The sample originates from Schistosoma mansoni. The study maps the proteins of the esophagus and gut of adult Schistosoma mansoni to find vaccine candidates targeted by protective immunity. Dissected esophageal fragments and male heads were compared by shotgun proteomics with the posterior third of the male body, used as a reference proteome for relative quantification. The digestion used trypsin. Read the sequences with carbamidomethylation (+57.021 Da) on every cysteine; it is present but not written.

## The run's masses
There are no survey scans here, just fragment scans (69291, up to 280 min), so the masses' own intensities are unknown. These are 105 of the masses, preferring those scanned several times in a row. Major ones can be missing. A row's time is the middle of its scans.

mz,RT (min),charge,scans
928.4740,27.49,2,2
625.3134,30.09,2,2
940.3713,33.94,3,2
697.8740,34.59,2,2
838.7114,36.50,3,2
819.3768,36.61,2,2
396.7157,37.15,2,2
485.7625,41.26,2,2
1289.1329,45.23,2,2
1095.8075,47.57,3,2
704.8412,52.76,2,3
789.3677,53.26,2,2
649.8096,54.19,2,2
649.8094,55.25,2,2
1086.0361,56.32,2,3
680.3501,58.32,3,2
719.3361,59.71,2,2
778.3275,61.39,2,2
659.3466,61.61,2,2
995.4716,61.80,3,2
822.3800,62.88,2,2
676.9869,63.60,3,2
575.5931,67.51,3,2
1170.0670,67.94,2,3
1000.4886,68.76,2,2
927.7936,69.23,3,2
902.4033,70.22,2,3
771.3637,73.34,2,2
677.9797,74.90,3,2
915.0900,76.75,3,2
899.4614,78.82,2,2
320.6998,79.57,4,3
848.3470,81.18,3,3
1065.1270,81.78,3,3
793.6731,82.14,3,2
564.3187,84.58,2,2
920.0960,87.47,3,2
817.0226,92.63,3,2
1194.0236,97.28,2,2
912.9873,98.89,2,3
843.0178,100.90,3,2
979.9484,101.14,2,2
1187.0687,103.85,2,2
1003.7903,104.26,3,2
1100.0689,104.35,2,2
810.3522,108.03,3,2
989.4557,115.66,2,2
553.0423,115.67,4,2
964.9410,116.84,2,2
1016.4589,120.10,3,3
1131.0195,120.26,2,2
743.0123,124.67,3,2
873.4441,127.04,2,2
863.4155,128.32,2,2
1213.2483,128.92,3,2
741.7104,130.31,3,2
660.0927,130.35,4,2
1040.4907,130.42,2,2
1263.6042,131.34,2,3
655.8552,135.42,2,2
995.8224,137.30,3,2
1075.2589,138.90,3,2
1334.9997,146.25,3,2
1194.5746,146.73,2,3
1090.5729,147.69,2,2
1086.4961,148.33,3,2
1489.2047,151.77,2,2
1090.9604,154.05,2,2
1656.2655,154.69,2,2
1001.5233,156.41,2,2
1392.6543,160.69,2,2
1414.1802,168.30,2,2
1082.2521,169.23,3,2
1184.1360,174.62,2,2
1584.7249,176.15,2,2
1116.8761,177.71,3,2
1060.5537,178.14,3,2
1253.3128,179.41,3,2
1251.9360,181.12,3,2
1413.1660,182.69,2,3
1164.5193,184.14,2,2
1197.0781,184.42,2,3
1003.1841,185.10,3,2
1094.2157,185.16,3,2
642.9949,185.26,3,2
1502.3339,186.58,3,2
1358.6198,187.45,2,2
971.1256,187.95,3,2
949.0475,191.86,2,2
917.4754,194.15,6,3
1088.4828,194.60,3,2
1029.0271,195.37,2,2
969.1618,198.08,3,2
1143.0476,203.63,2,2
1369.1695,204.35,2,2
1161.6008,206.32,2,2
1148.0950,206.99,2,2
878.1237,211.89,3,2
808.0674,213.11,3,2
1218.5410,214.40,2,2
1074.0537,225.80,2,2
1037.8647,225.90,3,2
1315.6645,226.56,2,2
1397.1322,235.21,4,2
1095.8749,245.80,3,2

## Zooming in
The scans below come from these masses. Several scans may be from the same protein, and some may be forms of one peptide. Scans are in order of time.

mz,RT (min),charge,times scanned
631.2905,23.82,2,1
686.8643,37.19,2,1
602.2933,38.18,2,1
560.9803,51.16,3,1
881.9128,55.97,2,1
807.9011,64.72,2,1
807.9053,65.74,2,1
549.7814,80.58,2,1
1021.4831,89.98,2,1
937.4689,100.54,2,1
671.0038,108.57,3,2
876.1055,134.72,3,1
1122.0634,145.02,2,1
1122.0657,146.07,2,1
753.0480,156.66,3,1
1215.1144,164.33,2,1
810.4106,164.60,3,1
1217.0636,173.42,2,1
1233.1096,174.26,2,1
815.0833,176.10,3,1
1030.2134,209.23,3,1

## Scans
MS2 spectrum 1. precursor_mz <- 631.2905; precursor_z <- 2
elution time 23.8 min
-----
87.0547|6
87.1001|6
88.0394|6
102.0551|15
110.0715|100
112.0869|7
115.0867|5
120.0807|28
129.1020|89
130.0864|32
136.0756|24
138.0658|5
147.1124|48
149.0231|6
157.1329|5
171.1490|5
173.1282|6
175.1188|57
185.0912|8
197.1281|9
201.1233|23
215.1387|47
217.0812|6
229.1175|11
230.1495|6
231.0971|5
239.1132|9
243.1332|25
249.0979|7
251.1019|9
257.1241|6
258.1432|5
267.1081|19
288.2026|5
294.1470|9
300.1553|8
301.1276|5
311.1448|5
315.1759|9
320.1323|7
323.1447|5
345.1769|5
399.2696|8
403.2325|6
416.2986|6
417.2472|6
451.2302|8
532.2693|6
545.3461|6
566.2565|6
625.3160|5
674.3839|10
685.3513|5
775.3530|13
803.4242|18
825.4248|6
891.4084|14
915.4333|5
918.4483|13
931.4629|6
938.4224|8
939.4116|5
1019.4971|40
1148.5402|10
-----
What each peak is: y1+ +K at 147.1124, y2+ +M[+15.9949] at 294.1470, b2+ +HE at 267.1081, b4+ +AI at 451.2302, b5+ +D at 566.2565, y1-H2O+ at 129.1020, y1-NH3+ at 130.0864, y2-CH4SO+ at 230.1495, y3-CH4SO+ at 345.1769, b2-H2O+ at 249.0979, b3-H2O+ at 320.1323, a2+ at 239.1132, int AID at 300.1553, Imm-D at 88.0394, Imm-E at 102.0551, Imm-H at 110.0715
Plausible peptides: {"HEAIDSSLDM[+15.9949]K": "99%"}
Likely co-fragmented peptide: IETDEEELRK [z=2] - b2+ at 243.1332, y3+ at 416.2986, y5+ at 674.3839, y6+ at 803.4242, y7+ at 918.4483, y8+ at 1019.4971, y9+ at 1148.5402

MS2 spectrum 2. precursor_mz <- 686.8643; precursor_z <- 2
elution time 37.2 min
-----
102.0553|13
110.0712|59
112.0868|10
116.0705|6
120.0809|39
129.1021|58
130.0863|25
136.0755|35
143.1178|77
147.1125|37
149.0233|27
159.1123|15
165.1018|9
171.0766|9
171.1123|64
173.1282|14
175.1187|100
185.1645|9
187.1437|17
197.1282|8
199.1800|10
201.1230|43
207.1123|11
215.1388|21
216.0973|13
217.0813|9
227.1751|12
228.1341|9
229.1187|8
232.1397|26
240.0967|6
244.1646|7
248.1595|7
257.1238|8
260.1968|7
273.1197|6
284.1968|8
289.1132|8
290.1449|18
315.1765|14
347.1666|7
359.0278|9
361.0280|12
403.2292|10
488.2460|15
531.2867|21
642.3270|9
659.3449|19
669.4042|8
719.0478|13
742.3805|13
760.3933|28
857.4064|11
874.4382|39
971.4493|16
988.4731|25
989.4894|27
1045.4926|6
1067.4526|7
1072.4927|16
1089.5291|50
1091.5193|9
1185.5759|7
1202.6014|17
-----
What each peak is: y1+ +R at 175.1187, y2+ +D at 290.1449, y3+ +I at 403.2292, y4+ +Q at 531.2867, y5+ +Q at 659.3449, y6+ +T at 760.3933, y7+ +N at 874.4382, y8+ +N at 988.4731, y9+ +T at 1089.5291, y10+ +L at 1202.6014, b2+ +AV at 171.1123, b3+ +L at 284.1968, y2-NH3+ at 273.1197, y6-H2O+ at 742.3805, y7-NH3+ at 857.4064, y8-NH3+ at 971.4493, y9-NH3+ at 1072.4927, y10-NH3+ at 1185.5759, a2+ at 143.1178, int LT-CO at 187.1437, int LT-H2O at 197.1282, int ID-CO at 201.1230, int LT at 215.1388, int TN at 216.0973, int ID at 229.1187, int QQ at 257.1238, Imm-R-NH3 at 112.0868
Plausible peptides: {"AVLTNNTQQIDR": "99%"}

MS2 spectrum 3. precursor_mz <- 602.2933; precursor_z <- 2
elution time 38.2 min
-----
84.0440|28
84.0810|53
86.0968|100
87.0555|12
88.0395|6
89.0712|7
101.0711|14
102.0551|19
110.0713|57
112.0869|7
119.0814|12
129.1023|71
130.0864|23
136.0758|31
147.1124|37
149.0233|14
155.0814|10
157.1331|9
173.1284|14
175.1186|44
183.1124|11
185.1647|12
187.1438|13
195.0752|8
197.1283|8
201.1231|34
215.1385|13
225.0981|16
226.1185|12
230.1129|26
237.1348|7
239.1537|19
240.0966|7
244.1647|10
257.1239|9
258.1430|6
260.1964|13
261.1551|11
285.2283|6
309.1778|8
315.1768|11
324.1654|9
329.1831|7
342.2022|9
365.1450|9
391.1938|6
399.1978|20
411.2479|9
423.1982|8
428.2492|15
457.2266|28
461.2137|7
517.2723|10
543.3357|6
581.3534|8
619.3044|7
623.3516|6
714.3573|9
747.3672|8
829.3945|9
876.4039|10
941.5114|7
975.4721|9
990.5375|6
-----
What each peak is: y1+ +R at 175.1186, y3+ +SE at 391.1938, y5+ +VE at 619.3044, y6+ +Q at 747.3672, y7+ +E at 876.4039, y8+ +V at 975.4721, b4+ at 457.2266, a1+ at 102.0551, a2+ at 201.1231, Imm-E-H2O at 84.0440, Imm-Q at 101.0711, Imm-R-NH3 at 112.0869
Plausible peptides: {"EVVEQVESER": "80%"}

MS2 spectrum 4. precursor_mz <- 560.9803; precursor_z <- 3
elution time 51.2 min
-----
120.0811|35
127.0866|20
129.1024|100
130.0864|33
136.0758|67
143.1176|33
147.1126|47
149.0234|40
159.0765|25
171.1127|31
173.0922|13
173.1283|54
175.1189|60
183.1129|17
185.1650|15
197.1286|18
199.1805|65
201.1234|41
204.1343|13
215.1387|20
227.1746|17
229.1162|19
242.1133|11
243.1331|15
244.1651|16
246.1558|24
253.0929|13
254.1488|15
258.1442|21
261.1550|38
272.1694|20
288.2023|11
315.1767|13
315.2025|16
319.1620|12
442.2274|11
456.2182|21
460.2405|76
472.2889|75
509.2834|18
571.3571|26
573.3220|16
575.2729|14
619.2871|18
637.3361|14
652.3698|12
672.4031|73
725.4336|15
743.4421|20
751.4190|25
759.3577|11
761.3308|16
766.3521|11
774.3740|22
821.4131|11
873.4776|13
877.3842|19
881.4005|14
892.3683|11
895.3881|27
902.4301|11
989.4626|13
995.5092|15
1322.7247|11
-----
What each peak is: y1+ +K at 147.1126, y4+ +PSE at 460.2405, y5+ +I at 573.3220, y11+ at 1322.7247, b2+ +SA at 159.0765, b9+ at 995.5092, y1-H2O+ at 129.1024, y1-NH3+ at 130.0864, y2-H2O+ at 258.1442, y3-H2O++ at 173.0922, y4-H2O+ at 442.2274, b3-H2O+ at 242.1133
Plausible peptides: {"SATVLKEEHIIPSEK": "90%"}

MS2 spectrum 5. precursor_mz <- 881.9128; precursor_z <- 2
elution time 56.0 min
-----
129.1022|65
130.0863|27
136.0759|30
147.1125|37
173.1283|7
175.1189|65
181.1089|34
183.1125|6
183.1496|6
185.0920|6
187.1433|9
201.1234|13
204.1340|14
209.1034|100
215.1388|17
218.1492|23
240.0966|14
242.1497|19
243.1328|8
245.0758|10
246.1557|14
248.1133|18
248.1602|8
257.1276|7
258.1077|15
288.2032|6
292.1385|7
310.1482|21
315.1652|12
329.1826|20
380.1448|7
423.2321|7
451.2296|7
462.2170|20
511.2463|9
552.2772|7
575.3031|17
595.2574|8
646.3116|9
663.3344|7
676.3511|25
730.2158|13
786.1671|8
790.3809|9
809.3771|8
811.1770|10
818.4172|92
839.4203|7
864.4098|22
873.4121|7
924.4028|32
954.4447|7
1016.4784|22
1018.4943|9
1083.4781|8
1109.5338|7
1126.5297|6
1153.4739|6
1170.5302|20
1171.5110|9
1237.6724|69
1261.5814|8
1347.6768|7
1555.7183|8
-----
What each peak is: y1+ +K at 147.1125, y2+ +A at 218.1492, y4+ +DE at 462.2170, y5+ +I at 575.3031, y6+ +T at 676.3511, y7+ +Y at 839.4203, y8+ +D at 954.4447, y9+ +E at 1083.4781, b2+ +HA at 209.1034, b3+ +T at 310.1482, b4+ +L at 423.2321, b5+ +E at 552.2772, b7+ +QE at 809.3771, b8+ +D at 924.4028, y1-H2O+ at 129.1022, y1-NH3+ at 130.0863, y2-NH3+ at 201.1234, y3-H2O+ at 329.1826, b3-H2O+ at 292.1385, a2+ at 181.1089, int TL-CO at 187.1433, int TL at 215.1388, int EQ-H2O at 240.0966, int LE at 243.1328, int ED at 245.0758, int EQ at 258.1077, int DYT at 380.1448, Imm-Y at 136.0759
Plausible peptides: {"HATLEQEDYTIDEAK": "99%"}

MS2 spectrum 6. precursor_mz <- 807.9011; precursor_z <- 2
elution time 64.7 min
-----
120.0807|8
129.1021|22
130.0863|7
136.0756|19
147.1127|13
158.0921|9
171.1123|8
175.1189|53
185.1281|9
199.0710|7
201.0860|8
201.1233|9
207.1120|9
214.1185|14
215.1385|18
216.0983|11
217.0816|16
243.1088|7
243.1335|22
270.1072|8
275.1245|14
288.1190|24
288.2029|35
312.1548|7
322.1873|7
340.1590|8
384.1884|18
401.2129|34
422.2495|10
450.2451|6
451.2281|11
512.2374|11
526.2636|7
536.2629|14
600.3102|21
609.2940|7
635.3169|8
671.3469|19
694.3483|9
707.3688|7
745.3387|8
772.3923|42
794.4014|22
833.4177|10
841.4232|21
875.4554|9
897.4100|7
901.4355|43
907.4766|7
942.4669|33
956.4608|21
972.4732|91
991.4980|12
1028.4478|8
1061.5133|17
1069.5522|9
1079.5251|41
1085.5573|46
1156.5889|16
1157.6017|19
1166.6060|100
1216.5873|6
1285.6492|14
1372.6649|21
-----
What each peak is: y1+ +R at 175.1189, y3+ +PE at 401.2129, y5+ +AQ at 600.3102, y6+ +A at 671.3469, y7+ +T at 772.3923, y8+ +E at 901.4355, y9+ +A at 972.4732, y10+ +L at 1085.5573, y11+ +A at 1156.5889, y12+ +E at 1285.6492, y13+ +S at 1372.6649, b2+ +LE at 243.1335, y1-NH3+ at 158.0921, y3-NH3+ at 384.1884, b3-H2O+ at 312.1548, b5-H2O+ at 512.2374, a2+ at 215.1385, int AL at 185.1281, int ES-H2O at 199.0710, int EA at 201.0860, int ES at 217.0816, int SEA-H2O at 270.1072, int SEA at 288.1190, y11+ iso1 at 1157.6017
Plausible peptides: {"LESEALAETAAQPER": "99%"}

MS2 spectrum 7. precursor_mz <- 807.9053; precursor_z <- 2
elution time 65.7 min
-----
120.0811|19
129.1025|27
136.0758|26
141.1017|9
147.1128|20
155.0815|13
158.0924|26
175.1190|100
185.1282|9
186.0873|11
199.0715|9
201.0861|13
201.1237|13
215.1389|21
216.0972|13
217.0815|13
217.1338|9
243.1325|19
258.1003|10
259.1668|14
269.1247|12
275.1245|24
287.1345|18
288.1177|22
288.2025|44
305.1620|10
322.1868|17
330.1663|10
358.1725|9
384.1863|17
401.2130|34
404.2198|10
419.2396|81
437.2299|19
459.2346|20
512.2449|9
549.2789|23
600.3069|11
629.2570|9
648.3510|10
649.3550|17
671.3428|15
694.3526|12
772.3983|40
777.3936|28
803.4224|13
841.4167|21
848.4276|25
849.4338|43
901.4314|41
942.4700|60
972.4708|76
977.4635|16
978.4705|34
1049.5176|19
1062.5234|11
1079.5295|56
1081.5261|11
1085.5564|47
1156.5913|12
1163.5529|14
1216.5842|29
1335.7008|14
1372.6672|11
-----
The same precursor as scan 6. Recurring here: scan 6's y5+, y6+, y7+, y8+, y9+, y10+, y11+ and y13+.
What each peak is: y1+ +R at 175.1190, y3+ +PE at 401.2130, y5+ +AQ at 600.3069, y6+ +A at 671.3428, y7+ +T at 772.3983, y8+ +E at 901.4314, y9+ +A at 972.4708, y10+ +L at 1085.5564, y11+ +A at 1156.5913, y13+ +SE at 1372.6672, b2+ +LE at 243.1325, b3+ +S at 330.1663, y1-NH3+ at 158.0924, y2-NH3+ at 287.1345, y3-NH3+ at 384.1863, a2+ at 215.1389, int SEA at 288.1177
Plausible peptides: {"LESEALAETAAQPER": "99%"}

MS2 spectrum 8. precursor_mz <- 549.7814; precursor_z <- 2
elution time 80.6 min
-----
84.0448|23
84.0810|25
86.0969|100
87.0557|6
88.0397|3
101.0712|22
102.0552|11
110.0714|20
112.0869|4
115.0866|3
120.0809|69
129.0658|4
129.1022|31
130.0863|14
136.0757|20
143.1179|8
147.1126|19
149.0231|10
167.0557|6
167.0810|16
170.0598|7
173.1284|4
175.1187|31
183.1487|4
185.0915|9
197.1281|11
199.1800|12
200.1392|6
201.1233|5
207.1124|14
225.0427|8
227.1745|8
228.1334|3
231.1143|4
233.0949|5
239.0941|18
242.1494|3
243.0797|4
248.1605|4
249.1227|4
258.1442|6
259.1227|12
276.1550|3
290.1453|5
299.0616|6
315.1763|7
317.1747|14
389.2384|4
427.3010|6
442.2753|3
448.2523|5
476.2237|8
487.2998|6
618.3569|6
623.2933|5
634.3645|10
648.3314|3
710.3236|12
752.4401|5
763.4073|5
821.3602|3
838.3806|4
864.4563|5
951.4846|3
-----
What each peak is: y1+ +R at 175.1187, y4+ +AQI at 487.2998, y5+ +F at 634.3645, y6+ +E at 763.4073, y7+ +T at 864.4563, y8+ +S at 951.4846, a2+ at 207.1124, Imm-E-H2O at 84.0448, Imm-L/I at 86.0969, Imm-Q at 101.0712, Imm-E at 102.0552, Imm-R-NH3 at 112.0869, Imm-F at 120.0809
Plausible peptides: {"FSTEFAQIR": "99%"}
Likely co-fragmented peptide: EMQSFWDR [z=2] - y2+ at 290.1453, y3+ at 476.2237, y4+ at 623.2933, y5+ at 710.3236, y6+ at 838.3806

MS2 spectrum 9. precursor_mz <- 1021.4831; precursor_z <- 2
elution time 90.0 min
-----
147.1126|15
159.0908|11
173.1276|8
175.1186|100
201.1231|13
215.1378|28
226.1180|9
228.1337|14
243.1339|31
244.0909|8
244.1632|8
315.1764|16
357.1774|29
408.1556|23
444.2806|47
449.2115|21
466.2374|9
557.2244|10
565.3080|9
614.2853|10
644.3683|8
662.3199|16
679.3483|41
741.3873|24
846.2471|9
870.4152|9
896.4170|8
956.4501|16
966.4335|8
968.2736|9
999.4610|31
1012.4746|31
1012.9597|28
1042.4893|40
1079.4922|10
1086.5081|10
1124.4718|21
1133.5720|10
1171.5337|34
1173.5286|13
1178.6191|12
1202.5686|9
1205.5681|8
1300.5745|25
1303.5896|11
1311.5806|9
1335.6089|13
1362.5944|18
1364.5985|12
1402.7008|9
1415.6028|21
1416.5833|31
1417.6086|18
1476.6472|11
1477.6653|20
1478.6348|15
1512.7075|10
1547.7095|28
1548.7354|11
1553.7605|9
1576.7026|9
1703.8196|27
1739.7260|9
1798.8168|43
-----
What each peak is: y1+ +R at 175.1186, y3+ +YQ at 466.2374, y4+ +V at 565.3080, y5+ +N at 679.3483, y8+ +SFE at 1042.4893, y9+ +E at 1171.5337, y10+ +E at 1300.5745, y11+ +D at 1415.6028, y14+ +NLR at 1798.8168, b2+ +LE at 243.1339, b3+ +N at 357.1774, b6+ +LRD at 741.3873, b7+ +E at 870.4152, b8+ +E at 999.4610, b9+ +S at 1086.5081, b11+ +FE at 1362.5944, b12+ +N at 1476.6472, y3-NH3+ at 449.2115, y5-NH3+ at 662.3199, a2+ at 215.1378, p-NH3++ at 1012.4746, int NL at 228.1337, int EN at 244.0909
Plausible peptides: {"LENLRDEESFENVYQR as its M+1 isotope": "99%"}

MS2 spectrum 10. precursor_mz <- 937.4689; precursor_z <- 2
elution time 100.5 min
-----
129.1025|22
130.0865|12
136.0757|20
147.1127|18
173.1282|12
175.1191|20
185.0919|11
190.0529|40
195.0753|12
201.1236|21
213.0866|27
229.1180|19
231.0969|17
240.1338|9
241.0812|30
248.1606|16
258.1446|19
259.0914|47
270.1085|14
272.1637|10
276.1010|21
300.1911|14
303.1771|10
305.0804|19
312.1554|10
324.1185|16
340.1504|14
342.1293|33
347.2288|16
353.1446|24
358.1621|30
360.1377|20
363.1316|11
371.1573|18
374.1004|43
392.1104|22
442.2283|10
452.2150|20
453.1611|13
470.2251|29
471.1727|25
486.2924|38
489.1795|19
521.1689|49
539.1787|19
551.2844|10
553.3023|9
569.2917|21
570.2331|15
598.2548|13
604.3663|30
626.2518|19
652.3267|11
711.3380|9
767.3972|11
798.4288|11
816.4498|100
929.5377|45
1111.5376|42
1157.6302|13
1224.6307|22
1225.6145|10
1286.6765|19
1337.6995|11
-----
What each peak is: y1+ +K at 147.1127, y2+ +T at 248.1606, y3+ +V at 347.2288, y6+ +GTV at 604.3663, y8+ +PD at 816.4498, y9+ +L at 929.5377, y11+ +EV at 1157.6302, y12+ +E at 1286.6765, b2+ +ET at 231.0969, b3+ +E at 360.1377, b4+ +E at 489.1795, y1-H2O+ at 129.1025, y1-NH3+ at 130.0865, y8-H2O+ at 798.4288, b2-H2O+ at 213.0866, b3-H2O+ at 342.1293, b4-H2O+ at 471.1727, b5-H2O+ at 570.2331, int GTV-H2O at 240.1338, int GTV at 258.1446, int PDG at 270.1085, int TVV at 300.1911, int EEV-H2O at 340.1504, int EEV at 358.1621, int PDGT at 371.1573, int PDGTV at 470.2251, int PDGTVV at 569.2917
Plausible peptides: {"ETEEVEEVLPDGTVVTK": "99%"}

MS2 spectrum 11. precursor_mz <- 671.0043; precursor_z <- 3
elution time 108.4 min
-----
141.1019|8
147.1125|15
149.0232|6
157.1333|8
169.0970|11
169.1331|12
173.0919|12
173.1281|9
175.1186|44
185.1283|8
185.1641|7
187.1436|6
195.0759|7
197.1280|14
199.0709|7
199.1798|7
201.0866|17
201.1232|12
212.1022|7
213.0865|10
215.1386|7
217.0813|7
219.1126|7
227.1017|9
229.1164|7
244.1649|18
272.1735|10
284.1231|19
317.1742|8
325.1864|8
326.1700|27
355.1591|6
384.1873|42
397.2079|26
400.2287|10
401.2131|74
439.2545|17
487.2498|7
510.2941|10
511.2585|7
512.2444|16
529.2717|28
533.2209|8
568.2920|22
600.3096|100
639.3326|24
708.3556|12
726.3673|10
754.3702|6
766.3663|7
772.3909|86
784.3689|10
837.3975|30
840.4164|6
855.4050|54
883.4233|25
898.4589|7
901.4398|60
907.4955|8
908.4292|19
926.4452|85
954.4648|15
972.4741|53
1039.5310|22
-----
Compared with scan 7, the neutral mass is about 396.20 Da heavier. Shared peaks include scan 7's y1+, y3+, y5+, y7+, y8+ and y9+. Moved by the same mass: scan 7's b2+ to 639.3326 (b6+ here), b3+ to 726.3673 (b7+ here).
What each peak is: y1+ +R at 175.1186, y3+ +PE at 401.2131, y4+ +Q at 529.2717, y5+ +A at 600.3096, y7+ +TA at 772.3909, y8+ +E at 901.4398, y9+ +A at 972.4741, b2+ +AP at 169.0970, b4+ +VE at 397.2079, b5+ +L at 510.2941, b6+ +E at 639.3326, b7+ +S at 726.3673, b8+ +E at 855.4050, b9+ +A at 926.4452, b10+ +L at 1039.5310, y3-NH3+ at 384.1873, y4-H2O+ at 511.2585, y4-NH3+ at 512.2444, y8-H2O+ at 883.4233, y9-H2O+ at 954.4648, b7-H2O+ at 708.3556, b8-H2O+ at 837.3975, b9-H2O+ at 908.4292, a2+ at 141.1019, int AL-CO at 157.1333, int PV-CO at 169.1331, int TA at 173.0919, int AL at 185.1283, int PV at 197.1280, int ES-H2O at 199.0709, int EA at 201.0866, int VE-CO at 201.1232, int ES at 217.0813, int PE at 227.1017, int VE at 229.1164, int PVE at 326.1700, int QPE at 355.1591, int PVEL at 439.2545
Plausible peptides: {"APVELESEALAETAAQPER": "99%"}

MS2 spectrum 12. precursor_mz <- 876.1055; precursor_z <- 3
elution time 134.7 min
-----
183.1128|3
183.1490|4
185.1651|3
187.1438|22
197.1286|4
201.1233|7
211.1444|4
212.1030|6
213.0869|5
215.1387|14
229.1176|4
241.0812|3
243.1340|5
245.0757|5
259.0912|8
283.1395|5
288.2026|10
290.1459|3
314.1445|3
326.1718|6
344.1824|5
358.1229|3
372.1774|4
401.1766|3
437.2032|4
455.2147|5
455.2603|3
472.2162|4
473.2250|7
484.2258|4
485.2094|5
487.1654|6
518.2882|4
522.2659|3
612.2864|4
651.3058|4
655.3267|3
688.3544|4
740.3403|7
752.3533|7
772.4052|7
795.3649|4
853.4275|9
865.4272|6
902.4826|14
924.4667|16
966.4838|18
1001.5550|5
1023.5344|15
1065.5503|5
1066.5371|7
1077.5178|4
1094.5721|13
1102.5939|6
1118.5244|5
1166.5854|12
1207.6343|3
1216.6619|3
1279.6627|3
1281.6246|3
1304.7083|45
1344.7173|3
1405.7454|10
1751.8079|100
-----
What each peak is: y2+ +DR at 290.1459, y4+ +GH at 484.2258, y5+ +Q at 612.2864, y6+ +Q at 740.3403, y7+ +L at 853.4275, y8+ +A at 924.4667, y9+ +V at 1023.5344, y10+ +A at 1094.5721, y12+ +PL at 1304.7083, y13+ +T at 1405.7454, b4+ at 401.1766, b5+ +A at 472.2162, int ANQ at 314.1445
Plausible peptides: {"SANQALSTEDGFTPLAVALQQGHDR": "90%"}

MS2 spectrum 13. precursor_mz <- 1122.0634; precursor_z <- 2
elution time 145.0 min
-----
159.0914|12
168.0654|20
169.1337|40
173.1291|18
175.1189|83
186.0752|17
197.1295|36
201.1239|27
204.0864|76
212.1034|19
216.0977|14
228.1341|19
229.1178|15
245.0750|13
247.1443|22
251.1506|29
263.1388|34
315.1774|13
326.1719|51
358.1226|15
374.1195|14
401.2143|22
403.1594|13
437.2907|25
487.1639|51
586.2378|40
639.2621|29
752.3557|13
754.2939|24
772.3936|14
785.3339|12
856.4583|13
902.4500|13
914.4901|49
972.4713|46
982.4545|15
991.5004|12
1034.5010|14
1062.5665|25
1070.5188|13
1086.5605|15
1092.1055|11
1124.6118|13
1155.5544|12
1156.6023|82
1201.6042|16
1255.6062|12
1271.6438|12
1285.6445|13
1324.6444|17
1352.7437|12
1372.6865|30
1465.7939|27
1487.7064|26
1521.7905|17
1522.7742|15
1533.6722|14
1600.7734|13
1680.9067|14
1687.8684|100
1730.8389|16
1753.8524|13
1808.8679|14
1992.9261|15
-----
What each peak is: y1+ +R at 175.1189, y3+ +PE at 401.2143, y7+ at 772.3936, y9+ +AE at 972.4713, y11+ +AL at 1156.6023, y12+ +E at 1285.6445, y13+ +S at 1372.6865, y14+ +D at 1487.7064, y15+ +L at 1600.7734, b2+ +VF at 247.1443, b12+ at 1271.6438, int PVE at 326.1719
Plausible peptides: {"VFAPVELDSEALAETAAQPER": "99%"}

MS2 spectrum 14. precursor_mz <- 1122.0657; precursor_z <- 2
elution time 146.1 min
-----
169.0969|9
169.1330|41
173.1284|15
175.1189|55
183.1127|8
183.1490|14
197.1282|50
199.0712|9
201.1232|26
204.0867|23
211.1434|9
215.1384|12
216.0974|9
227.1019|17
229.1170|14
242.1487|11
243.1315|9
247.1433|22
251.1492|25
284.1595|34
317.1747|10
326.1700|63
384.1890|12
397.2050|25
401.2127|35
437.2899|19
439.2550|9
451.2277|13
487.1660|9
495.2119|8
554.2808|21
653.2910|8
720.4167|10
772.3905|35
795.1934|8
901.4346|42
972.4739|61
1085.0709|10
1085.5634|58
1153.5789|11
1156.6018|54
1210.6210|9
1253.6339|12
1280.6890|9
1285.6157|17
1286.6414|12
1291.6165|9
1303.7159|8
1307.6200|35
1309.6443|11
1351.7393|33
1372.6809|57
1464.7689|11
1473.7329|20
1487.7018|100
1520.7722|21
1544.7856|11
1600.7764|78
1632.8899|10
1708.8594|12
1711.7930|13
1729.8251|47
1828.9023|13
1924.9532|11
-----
The same precursor as scan 13. Shared peaks include scan 13's y1+, y3+, y7+, y9+, y11+, y13+, y14+ and y15+.
What each peak is: y1+ +R at 175.1189, y3+ +PE at 401.2127, y7+ at 772.3905, y8+ +E at 901.4346, y9+ +A at 972.4739, y10+ +L at 1085.5634, y11+ +A at 1156.6018, y12+ +E at 1285.6157, y13+ +S at 1372.6809, y14+ +D at 1487.7018, y15+ +L at 1600.7764, y16+ +E at 1729.8251, y17+ +V at 1828.9023, b2+ +VF at 247.1433, y3-NH3+ at 384.1890, y16-H2O+ at 1711.7930, b12-H2O+ at 1253.6339, int AP at 169.0969, int PV-CO at 169.1330, int PV at 197.1282, int VE-CO at 201.1232, int EL-CO at 215.1384, int PE at 227.1019, int VE at 229.1170, int EL at 243.1315, int PVE at 326.1700, int APVE at 397.2050, int PVEL at 439.2550, int PVELD at 554.2808
Plausible peptides: {"VFAPVELDSEALAETAAQPER": "99%"}

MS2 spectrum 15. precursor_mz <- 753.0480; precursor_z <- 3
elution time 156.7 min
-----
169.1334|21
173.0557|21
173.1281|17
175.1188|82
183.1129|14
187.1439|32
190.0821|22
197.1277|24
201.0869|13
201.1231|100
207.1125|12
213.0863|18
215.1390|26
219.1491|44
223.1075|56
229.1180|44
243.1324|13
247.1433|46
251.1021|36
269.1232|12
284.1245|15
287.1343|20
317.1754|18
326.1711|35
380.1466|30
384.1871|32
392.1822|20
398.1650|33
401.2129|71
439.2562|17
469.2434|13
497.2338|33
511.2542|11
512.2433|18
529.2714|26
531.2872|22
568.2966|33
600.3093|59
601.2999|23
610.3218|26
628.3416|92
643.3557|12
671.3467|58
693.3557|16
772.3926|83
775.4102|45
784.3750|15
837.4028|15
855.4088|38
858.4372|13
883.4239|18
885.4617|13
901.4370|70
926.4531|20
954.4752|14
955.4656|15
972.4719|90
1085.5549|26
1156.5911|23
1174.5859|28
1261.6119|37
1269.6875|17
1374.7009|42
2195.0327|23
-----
Compared with scan 11, the neutral mass is about 246.13 Da heavier. Recurring here: that scan's y1+, y3+, y4+, y5+, y7+, y8+ and y9+. Moved by the same mass: scan 11's b6+ to 885.4617 (b8+ here).
What each peak is: y1+ +R at 175.1188, y3+ +PE at 401.2129, y4+ +Q at 529.2714, y5+ +A at 600.3093, y6+ +A at 671.3467, y7+ +T at 772.3926, y8+ +E at 901.4370, y9+ +A at 972.4719, y10+ +L at 1085.5549, y11+ +A at 1156.5911, b2+ +VF at 247.1433, b8+ at 885.4617, y2-NH3+ at 287.1343, y3-NH3+ at 384.1871, y4-NH3+ at 512.2433, y8-H2O+ at 883.4239, a2+ at 219.1491, int PV-CO at 169.1334, int PV at 197.1277, int EA at 201.0869, int VE-CO at 201.1231, int EL-CO at 215.1390, int VE at 229.1180, int EL at 243.1324, int PVE at 326.1711, int PVEL at 439.2562, int PVELE at 568.2966
Plausible peptides: {"VFAPVELESEALAETAAQPER": "99%"}

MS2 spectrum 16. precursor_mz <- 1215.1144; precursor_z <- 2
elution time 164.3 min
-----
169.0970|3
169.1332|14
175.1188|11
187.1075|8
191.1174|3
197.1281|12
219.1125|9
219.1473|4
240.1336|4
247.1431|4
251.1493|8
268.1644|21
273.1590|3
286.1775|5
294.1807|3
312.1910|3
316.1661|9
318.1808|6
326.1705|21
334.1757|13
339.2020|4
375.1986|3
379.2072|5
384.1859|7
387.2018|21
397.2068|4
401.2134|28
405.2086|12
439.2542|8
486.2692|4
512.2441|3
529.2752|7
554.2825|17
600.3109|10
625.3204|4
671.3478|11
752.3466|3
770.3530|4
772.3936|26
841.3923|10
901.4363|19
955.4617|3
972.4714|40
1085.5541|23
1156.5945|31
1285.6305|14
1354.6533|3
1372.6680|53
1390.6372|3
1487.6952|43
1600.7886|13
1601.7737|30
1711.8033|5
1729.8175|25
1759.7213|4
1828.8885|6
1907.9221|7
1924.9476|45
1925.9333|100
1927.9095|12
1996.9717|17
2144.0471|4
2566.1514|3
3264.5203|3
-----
Against scan 14, this peptide measures about 186.10 Da heavier. The peaks in common include that scan's y10+, y11+, y12+, y13+, y14+, y15+, y16+ and y17+.
What each peak is: y1+ +R at 175.1188, y3+ +PE at 401.2134, y4+ +Q at 529.2752, y5+ +A at 600.3109, y6+ +A at 671.3478, y7+ +T at 772.3936, y8+ +E at 901.4363, y9+ +A at 972.4714, y10+ +L at 1085.5541, y11+ +A at 1156.5945, y12+ +E at 1285.6305, y13+ +S at 1372.6680, y14+ +D at 1487.6952, y15+ +L at 1600.7886, y16+ +E at 1729.8175, y17+ +V at 1828.8885, y18+ +P at 1925.9333, y19+ +A at 1996.9717, y20+ +F at 2144.0471, b2+ +VS at 187.1075, b3+ +V at 286.1775, y3-NH3+ at 384.1859, y4-NH3+ at 512.2441, y13-H2O+ at 1354.6533, y16-H2O+ at 1711.8033, y18-H2O+ at 1907.9221, b2-H2O+ at 169.0970, b3-H2O+ at 268.1644, b5-H2O+ at 486.2692, int PV-CO at 169.1332, int FA-CO at 191.1174, int PV at 197.1281, int FA at 219.1125, int VF-CO at 219.1473, int VF at 247.1431, int FAP at 316.1661, int VFA at 318.1808, int PVE at 326.1705, int SVF at 334.1757, int APVE at 397.2068, int PVEL at 439.2542, int PVELD at 554.2825
Plausible peptides: {"VSVFAPVELDSEALAETAAQPER": "99%"}

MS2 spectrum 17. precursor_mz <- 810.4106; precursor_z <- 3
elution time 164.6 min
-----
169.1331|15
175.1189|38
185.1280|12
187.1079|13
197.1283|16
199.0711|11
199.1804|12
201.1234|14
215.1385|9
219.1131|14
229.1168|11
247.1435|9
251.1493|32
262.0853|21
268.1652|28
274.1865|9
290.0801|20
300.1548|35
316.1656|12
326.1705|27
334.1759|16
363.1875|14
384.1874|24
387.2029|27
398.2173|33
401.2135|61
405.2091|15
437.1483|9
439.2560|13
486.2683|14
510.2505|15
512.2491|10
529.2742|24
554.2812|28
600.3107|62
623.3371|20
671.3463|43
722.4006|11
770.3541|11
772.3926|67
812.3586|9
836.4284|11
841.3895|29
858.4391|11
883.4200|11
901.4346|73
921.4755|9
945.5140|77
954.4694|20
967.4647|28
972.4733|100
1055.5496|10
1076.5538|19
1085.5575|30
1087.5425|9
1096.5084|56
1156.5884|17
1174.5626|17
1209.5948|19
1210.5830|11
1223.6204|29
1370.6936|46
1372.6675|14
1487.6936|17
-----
The same neutral mass as scan 16, at another charge and at about the same time. Recurring here: scan 16's y6+, y7+, y8+, y9+, y10+, y11+, y13+ and y14+.
What each peak is: y1+ +R at 175.1189, y3+ +PE at 401.2135, y4+ +Q at 529.2742, y5+ +A at 600.3107, y6+ +A at 671.3463, y7+ +T at 772.3926, y8+ +E at 901.4346, y9+ +A at 972.4733, y10+ +L at 1085.5575, y11+ +A at 1156.5884, y13+ +SE at 1372.6675, y14+ +D at 1487.6936, b2+ +VS at 187.1079, y3-NH3+ at 384.1874, y4-NH3+ at 512.2491, y8-H2O+ at 883.4200, y9-H2O+ at 954.4694, b3-H2O+ at 268.1652, b5-H2O+ at 486.2683, int PV-CO at 169.1331, int AL at 185.1280, int PV at 197.1283, int VE-CO at 201.1234, int FA at 219.1131, int VE at 229.1168, int VF at 247.1435, int FAP at 316.1656, int PVE at 326.1705, int SVF at 334.1759, int PVEL at 439.2560, int PVELD at 554.2812
Plausible peptides: {"VSVFAPVELDSEALAETAAQPER": "99%"}

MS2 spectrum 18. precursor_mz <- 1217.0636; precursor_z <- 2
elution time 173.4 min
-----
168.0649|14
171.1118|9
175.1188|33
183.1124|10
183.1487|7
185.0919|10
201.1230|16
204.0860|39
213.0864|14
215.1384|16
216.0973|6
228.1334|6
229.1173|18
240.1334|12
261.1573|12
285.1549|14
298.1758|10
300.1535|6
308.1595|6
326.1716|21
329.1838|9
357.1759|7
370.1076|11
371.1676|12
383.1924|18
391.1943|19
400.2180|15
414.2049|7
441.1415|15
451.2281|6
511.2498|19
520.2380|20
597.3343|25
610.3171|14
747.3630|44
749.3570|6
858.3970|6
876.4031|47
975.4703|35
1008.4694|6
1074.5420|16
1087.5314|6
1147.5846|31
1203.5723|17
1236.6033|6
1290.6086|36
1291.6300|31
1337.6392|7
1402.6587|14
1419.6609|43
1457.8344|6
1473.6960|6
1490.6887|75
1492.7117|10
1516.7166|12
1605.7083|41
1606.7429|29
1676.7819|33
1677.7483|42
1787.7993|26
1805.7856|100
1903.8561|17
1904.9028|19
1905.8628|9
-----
What each peak is: y1+ +R at 175.1188, y3+ +SE at 391.1943, y4+ +E at 520.2380, y6+ +QV at 747.3630, y7+ +E at 876.4031, y8+ +V at 975.4703, y9+ +V at 1074.5420, y10+ +E at 1203.5723, y11+ +S at 1290.6086, y12+ +E at 1419.6609, y13+ +A at 1490.6887, y14+ +D at 1605.7083, y15+ +A at 1676.7819, y16+ +E at 1805.7856, y17+ +V at 1904.9028, y7-H2O+ at 858.3970, y12-NH3+ at 1402.6587, y13-NH3+ at 1473.6960, y16-H2O+ at 1787.7993, y18-NH3++ at 1008.4694, b2-H2O+ at 213.0864, b3-H2O+ at 326.1716, b4-H2O+ at 383.1924, b5-H2O+ at 511.2498, b6-H2O+ at 610.3171, int LG at 171.1118, int VE-CO at 201.1230, int TL at 215.1384, int QV at 228.1334, int VE at 229.1173, int GQV at 285.1549, int VEA at 300.1535, int QVE at 357.1759, int TLGQ at 400.2180
Plausible peptides: {"ETLGQVEADAESEVVEQVESER": "99%"}

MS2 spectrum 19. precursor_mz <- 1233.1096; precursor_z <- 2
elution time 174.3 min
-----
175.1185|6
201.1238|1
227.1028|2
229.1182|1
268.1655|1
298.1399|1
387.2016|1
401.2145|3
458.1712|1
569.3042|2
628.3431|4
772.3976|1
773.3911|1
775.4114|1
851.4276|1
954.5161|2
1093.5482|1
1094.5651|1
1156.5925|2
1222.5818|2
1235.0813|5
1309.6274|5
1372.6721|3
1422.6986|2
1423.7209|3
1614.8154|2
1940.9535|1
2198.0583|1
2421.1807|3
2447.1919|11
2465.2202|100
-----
What each peak is: y1+ +R at 175.1185, y3+ +PE at 401.2145, y7+ at 772.3976, y11+ at 1156.5925, y13+ +SE at 1372.6721, y15+ +LE at 1614.8154, b8+ at 851.4276, b10+ +LE at 1093.5482, b12+ +SE at 1309.6274, b3-H2O+ at 268.1655, p+ at 2465.2202
Plausible peptides: {"VSVFAPVELESEALAETAAQPER with a sodium ion in place of a proton (+21.982 Da) (unlocalised)": "40%"}

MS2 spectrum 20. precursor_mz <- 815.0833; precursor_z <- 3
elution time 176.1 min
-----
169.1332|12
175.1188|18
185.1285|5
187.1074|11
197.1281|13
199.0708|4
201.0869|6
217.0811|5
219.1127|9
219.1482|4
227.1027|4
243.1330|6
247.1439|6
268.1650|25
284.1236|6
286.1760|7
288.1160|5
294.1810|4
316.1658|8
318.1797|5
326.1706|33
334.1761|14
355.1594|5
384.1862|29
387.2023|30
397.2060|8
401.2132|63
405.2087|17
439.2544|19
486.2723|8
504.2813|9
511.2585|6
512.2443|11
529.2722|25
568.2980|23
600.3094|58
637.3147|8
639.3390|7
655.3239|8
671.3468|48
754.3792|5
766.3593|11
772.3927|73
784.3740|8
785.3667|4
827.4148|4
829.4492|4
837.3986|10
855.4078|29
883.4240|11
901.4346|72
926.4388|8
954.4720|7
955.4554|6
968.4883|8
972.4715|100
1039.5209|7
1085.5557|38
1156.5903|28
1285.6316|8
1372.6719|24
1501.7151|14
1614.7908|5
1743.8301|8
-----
Relative to scan 15, this peptide measures about 186.11 Da heavier. Recurring here: that scan's y4+, y5+, y6+, y7+, y8+, y9+, y10+ and y11+.
What each peak is: y1+ +R at 175.1188, y3+ +PE at 401.2132, y4+ +Q at 529.2722, y5+ +A at 600.3094, y6+ +A at 671.3468, y7+ +T at 772.3927, y8+ +E at 901.4346, y9+ +A at 972.4715, y10+ +L at 1085.5557, y11+ +A at 1156.5903, y12+ +E at 1285.6316, y13+ +S at 1372.6719, y14+ +E at 1501.7151, y15+ +L at 1614.7908, y16+ +E at 1743.8301, b2+ +VS at 187.1074, b3+ +V at 286.1760, b5+ +FA at 504.2813, b8+ +PVE at 829.4492, y3-NH3+ at 384.1862, y4-H2O+ at 511.2585, y4-NH3+ at 512.2443, y7-H2O+ at 754.3792, y8-H2O+ at 883.4240, y9-NH3+ at 955.4554, b3-H2O+ at 268.1650, b5-H2O+ at 486.2723, int PV-CO at 169.1332, int AL at 185.1285, int PV at 197.1281, int ES-H2O at 199.0708, int EA at 201.0869, int ES at 217.0811, int FA at 219.1127, int VF-CO at 219.1482, int PE at 227.1027, int EL at 243.1330, int VF at 247.1439, int SEA at 288.1160, int FAP at 316.1658, int VFA at 318.1797, int PVE at 326.1706, int SVF at 334.1761, int QPE at 355.1594, int APVE at 397.2060, int PVEL at 439.2544, int PVELE at 568.2980, int PVELES at 655.3239
Plausible peptides: {"VSVFAPVELESEALAETAAQPER": "99%"}

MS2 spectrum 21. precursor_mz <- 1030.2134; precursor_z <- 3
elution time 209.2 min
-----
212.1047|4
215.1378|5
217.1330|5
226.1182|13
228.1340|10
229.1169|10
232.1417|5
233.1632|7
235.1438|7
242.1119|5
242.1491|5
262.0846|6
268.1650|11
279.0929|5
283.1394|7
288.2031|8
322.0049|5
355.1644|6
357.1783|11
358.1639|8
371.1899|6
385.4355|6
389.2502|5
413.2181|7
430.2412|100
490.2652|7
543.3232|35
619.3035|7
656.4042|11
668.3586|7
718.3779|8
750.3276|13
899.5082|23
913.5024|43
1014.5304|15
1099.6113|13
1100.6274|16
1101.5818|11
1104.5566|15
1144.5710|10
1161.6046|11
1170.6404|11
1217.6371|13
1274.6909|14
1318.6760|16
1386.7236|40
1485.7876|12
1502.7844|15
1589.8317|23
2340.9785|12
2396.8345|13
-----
What each peak is: y2+ +GR at 232.1417, y4+ +PT at 430.2412, y5+ +L at 543.3232, y6+ +L at 656.4042, y8+ +EQ at 913.5024, y10+ +SV at 1099.6113, y11+ +A at 1170.6404, y13+ +DT at 1386.7236, y14+ +V at 1485.7876, y19++ at 1014.5304, b4+ at 490.2652, b5+ +E at 619.3035, y4-NH3+ at 413.2181, a2+ at 235.1438, int TI at 215.1378, int PQ at 226.1182, int VQ at 228.1340, int ID at 229.1169, int QL at 242.1491, int IGP at 268.1650, int GPQ at 283.1394, int VQE at 357.1783, int QEL at 371.1899
Plausible peptides: {"YVVQELIDTIGPQFVDTASVEQLLPTGR": "90%"}

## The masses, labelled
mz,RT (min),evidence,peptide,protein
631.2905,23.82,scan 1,HEAIDSSLDM[+15.9949]K,ZU5 domain-containing protein (A0A5K4FFN6)
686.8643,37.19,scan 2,AVLTNNTQQIDR,ZU5 domain-containing protein (A0A5K4FFN6)
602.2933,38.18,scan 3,EVVEQVESER (uncertain),"ZU5 domain-containing protein (A0A5K4FFN6), if the peptide is right"
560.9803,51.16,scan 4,SATVLKEEHIIPSEK,ZU5 domain-containing protein (A0A5K4FFN6)
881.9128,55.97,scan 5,HATLEQEDYTIDEAK,ZU5 domain-containing protein (A0A5K4FFN6)
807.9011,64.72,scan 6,LESEALAETAAQPER,ZU5 domain-containing protein (A0A5K4FFN6)
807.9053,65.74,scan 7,LESEALAETAAQPER,ZU5 domain-containing protein (A0A5K4FFN6)
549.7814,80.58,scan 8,FSTEFAQIR,ZU5 domain-containing protein (A0A5K4FFN6)
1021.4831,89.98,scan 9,LENLRDEESFENVYQR as its M+1 isotope,ZU5 domain-containing protein (A0A5K4FFN6)
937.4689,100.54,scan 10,ETEEVEEVLPDGTVVTK,ZU5 domain-containing protein (A0A5K4FFN6)
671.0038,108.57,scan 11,APVELESEALAETAAQPER,ZU5 domain-containing protein (A0A5K4FFN6)
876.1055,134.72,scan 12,SANQALSTEDGFTPLAVALQQGHDR,ZU5 domain-containing protein (A0A5K4FFN6)
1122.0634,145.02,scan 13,VFAPVELDSEALAETAAQPER,a variant or close relative of ZU5 domain-containing protein (A0A5K4FFN6)
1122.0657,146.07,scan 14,VFAPVELDSEALAETAAQPER,a variant or close relative of ZU5 domain-containing protein (A0A5K4FFN6)
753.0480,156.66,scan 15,VFAPVELESEALAETAAQPER,ZU5 domain-containing protein (A0A5K4FFN6)
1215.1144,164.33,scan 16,VSVFAPVELDSEALAETAAQPER,a variant or close relative of ZU5 domain-containing protein (A0A5K4FFN6)
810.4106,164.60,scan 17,VSVFAPVELDSEALAETAAQPER,a variant or close relative of ZU5 domain-containing protein (A0A5K4FFN6)
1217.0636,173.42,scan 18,ETLGQVEADAESEVVEQVESER,ZU5 domain-containing protein (A0A5K4FFN6)
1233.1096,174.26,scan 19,"VSVFAPVELESEALAETAAQPER plus a sodium ion in place of a proton (+21.982 Da), site not determined (only a guess)","ZU5 domain-containing protein (A0A5K4FFN6), if the peptide is right"
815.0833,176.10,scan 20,VSVFAPVELESEALAETAAQPER,ZU5 domain-containing protein (A0A5K4FFN6)
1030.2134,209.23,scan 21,YVVQELIDTIGPQFVDTASVEQLLPTGR,ZU5 domain-containing protein (A0A5K4FFN6)

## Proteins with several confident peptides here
- Scans 1, 2, 4, 5, 6, 7, 8, 9, 10, 11, 12, 13, 14, 15, 16, 17, 18, 20 and 21: 16 peptides of ZU5 domain-containing protein (A0A5K4FFN6) or of its close relatives. Scans 3 and 19 may belong here too.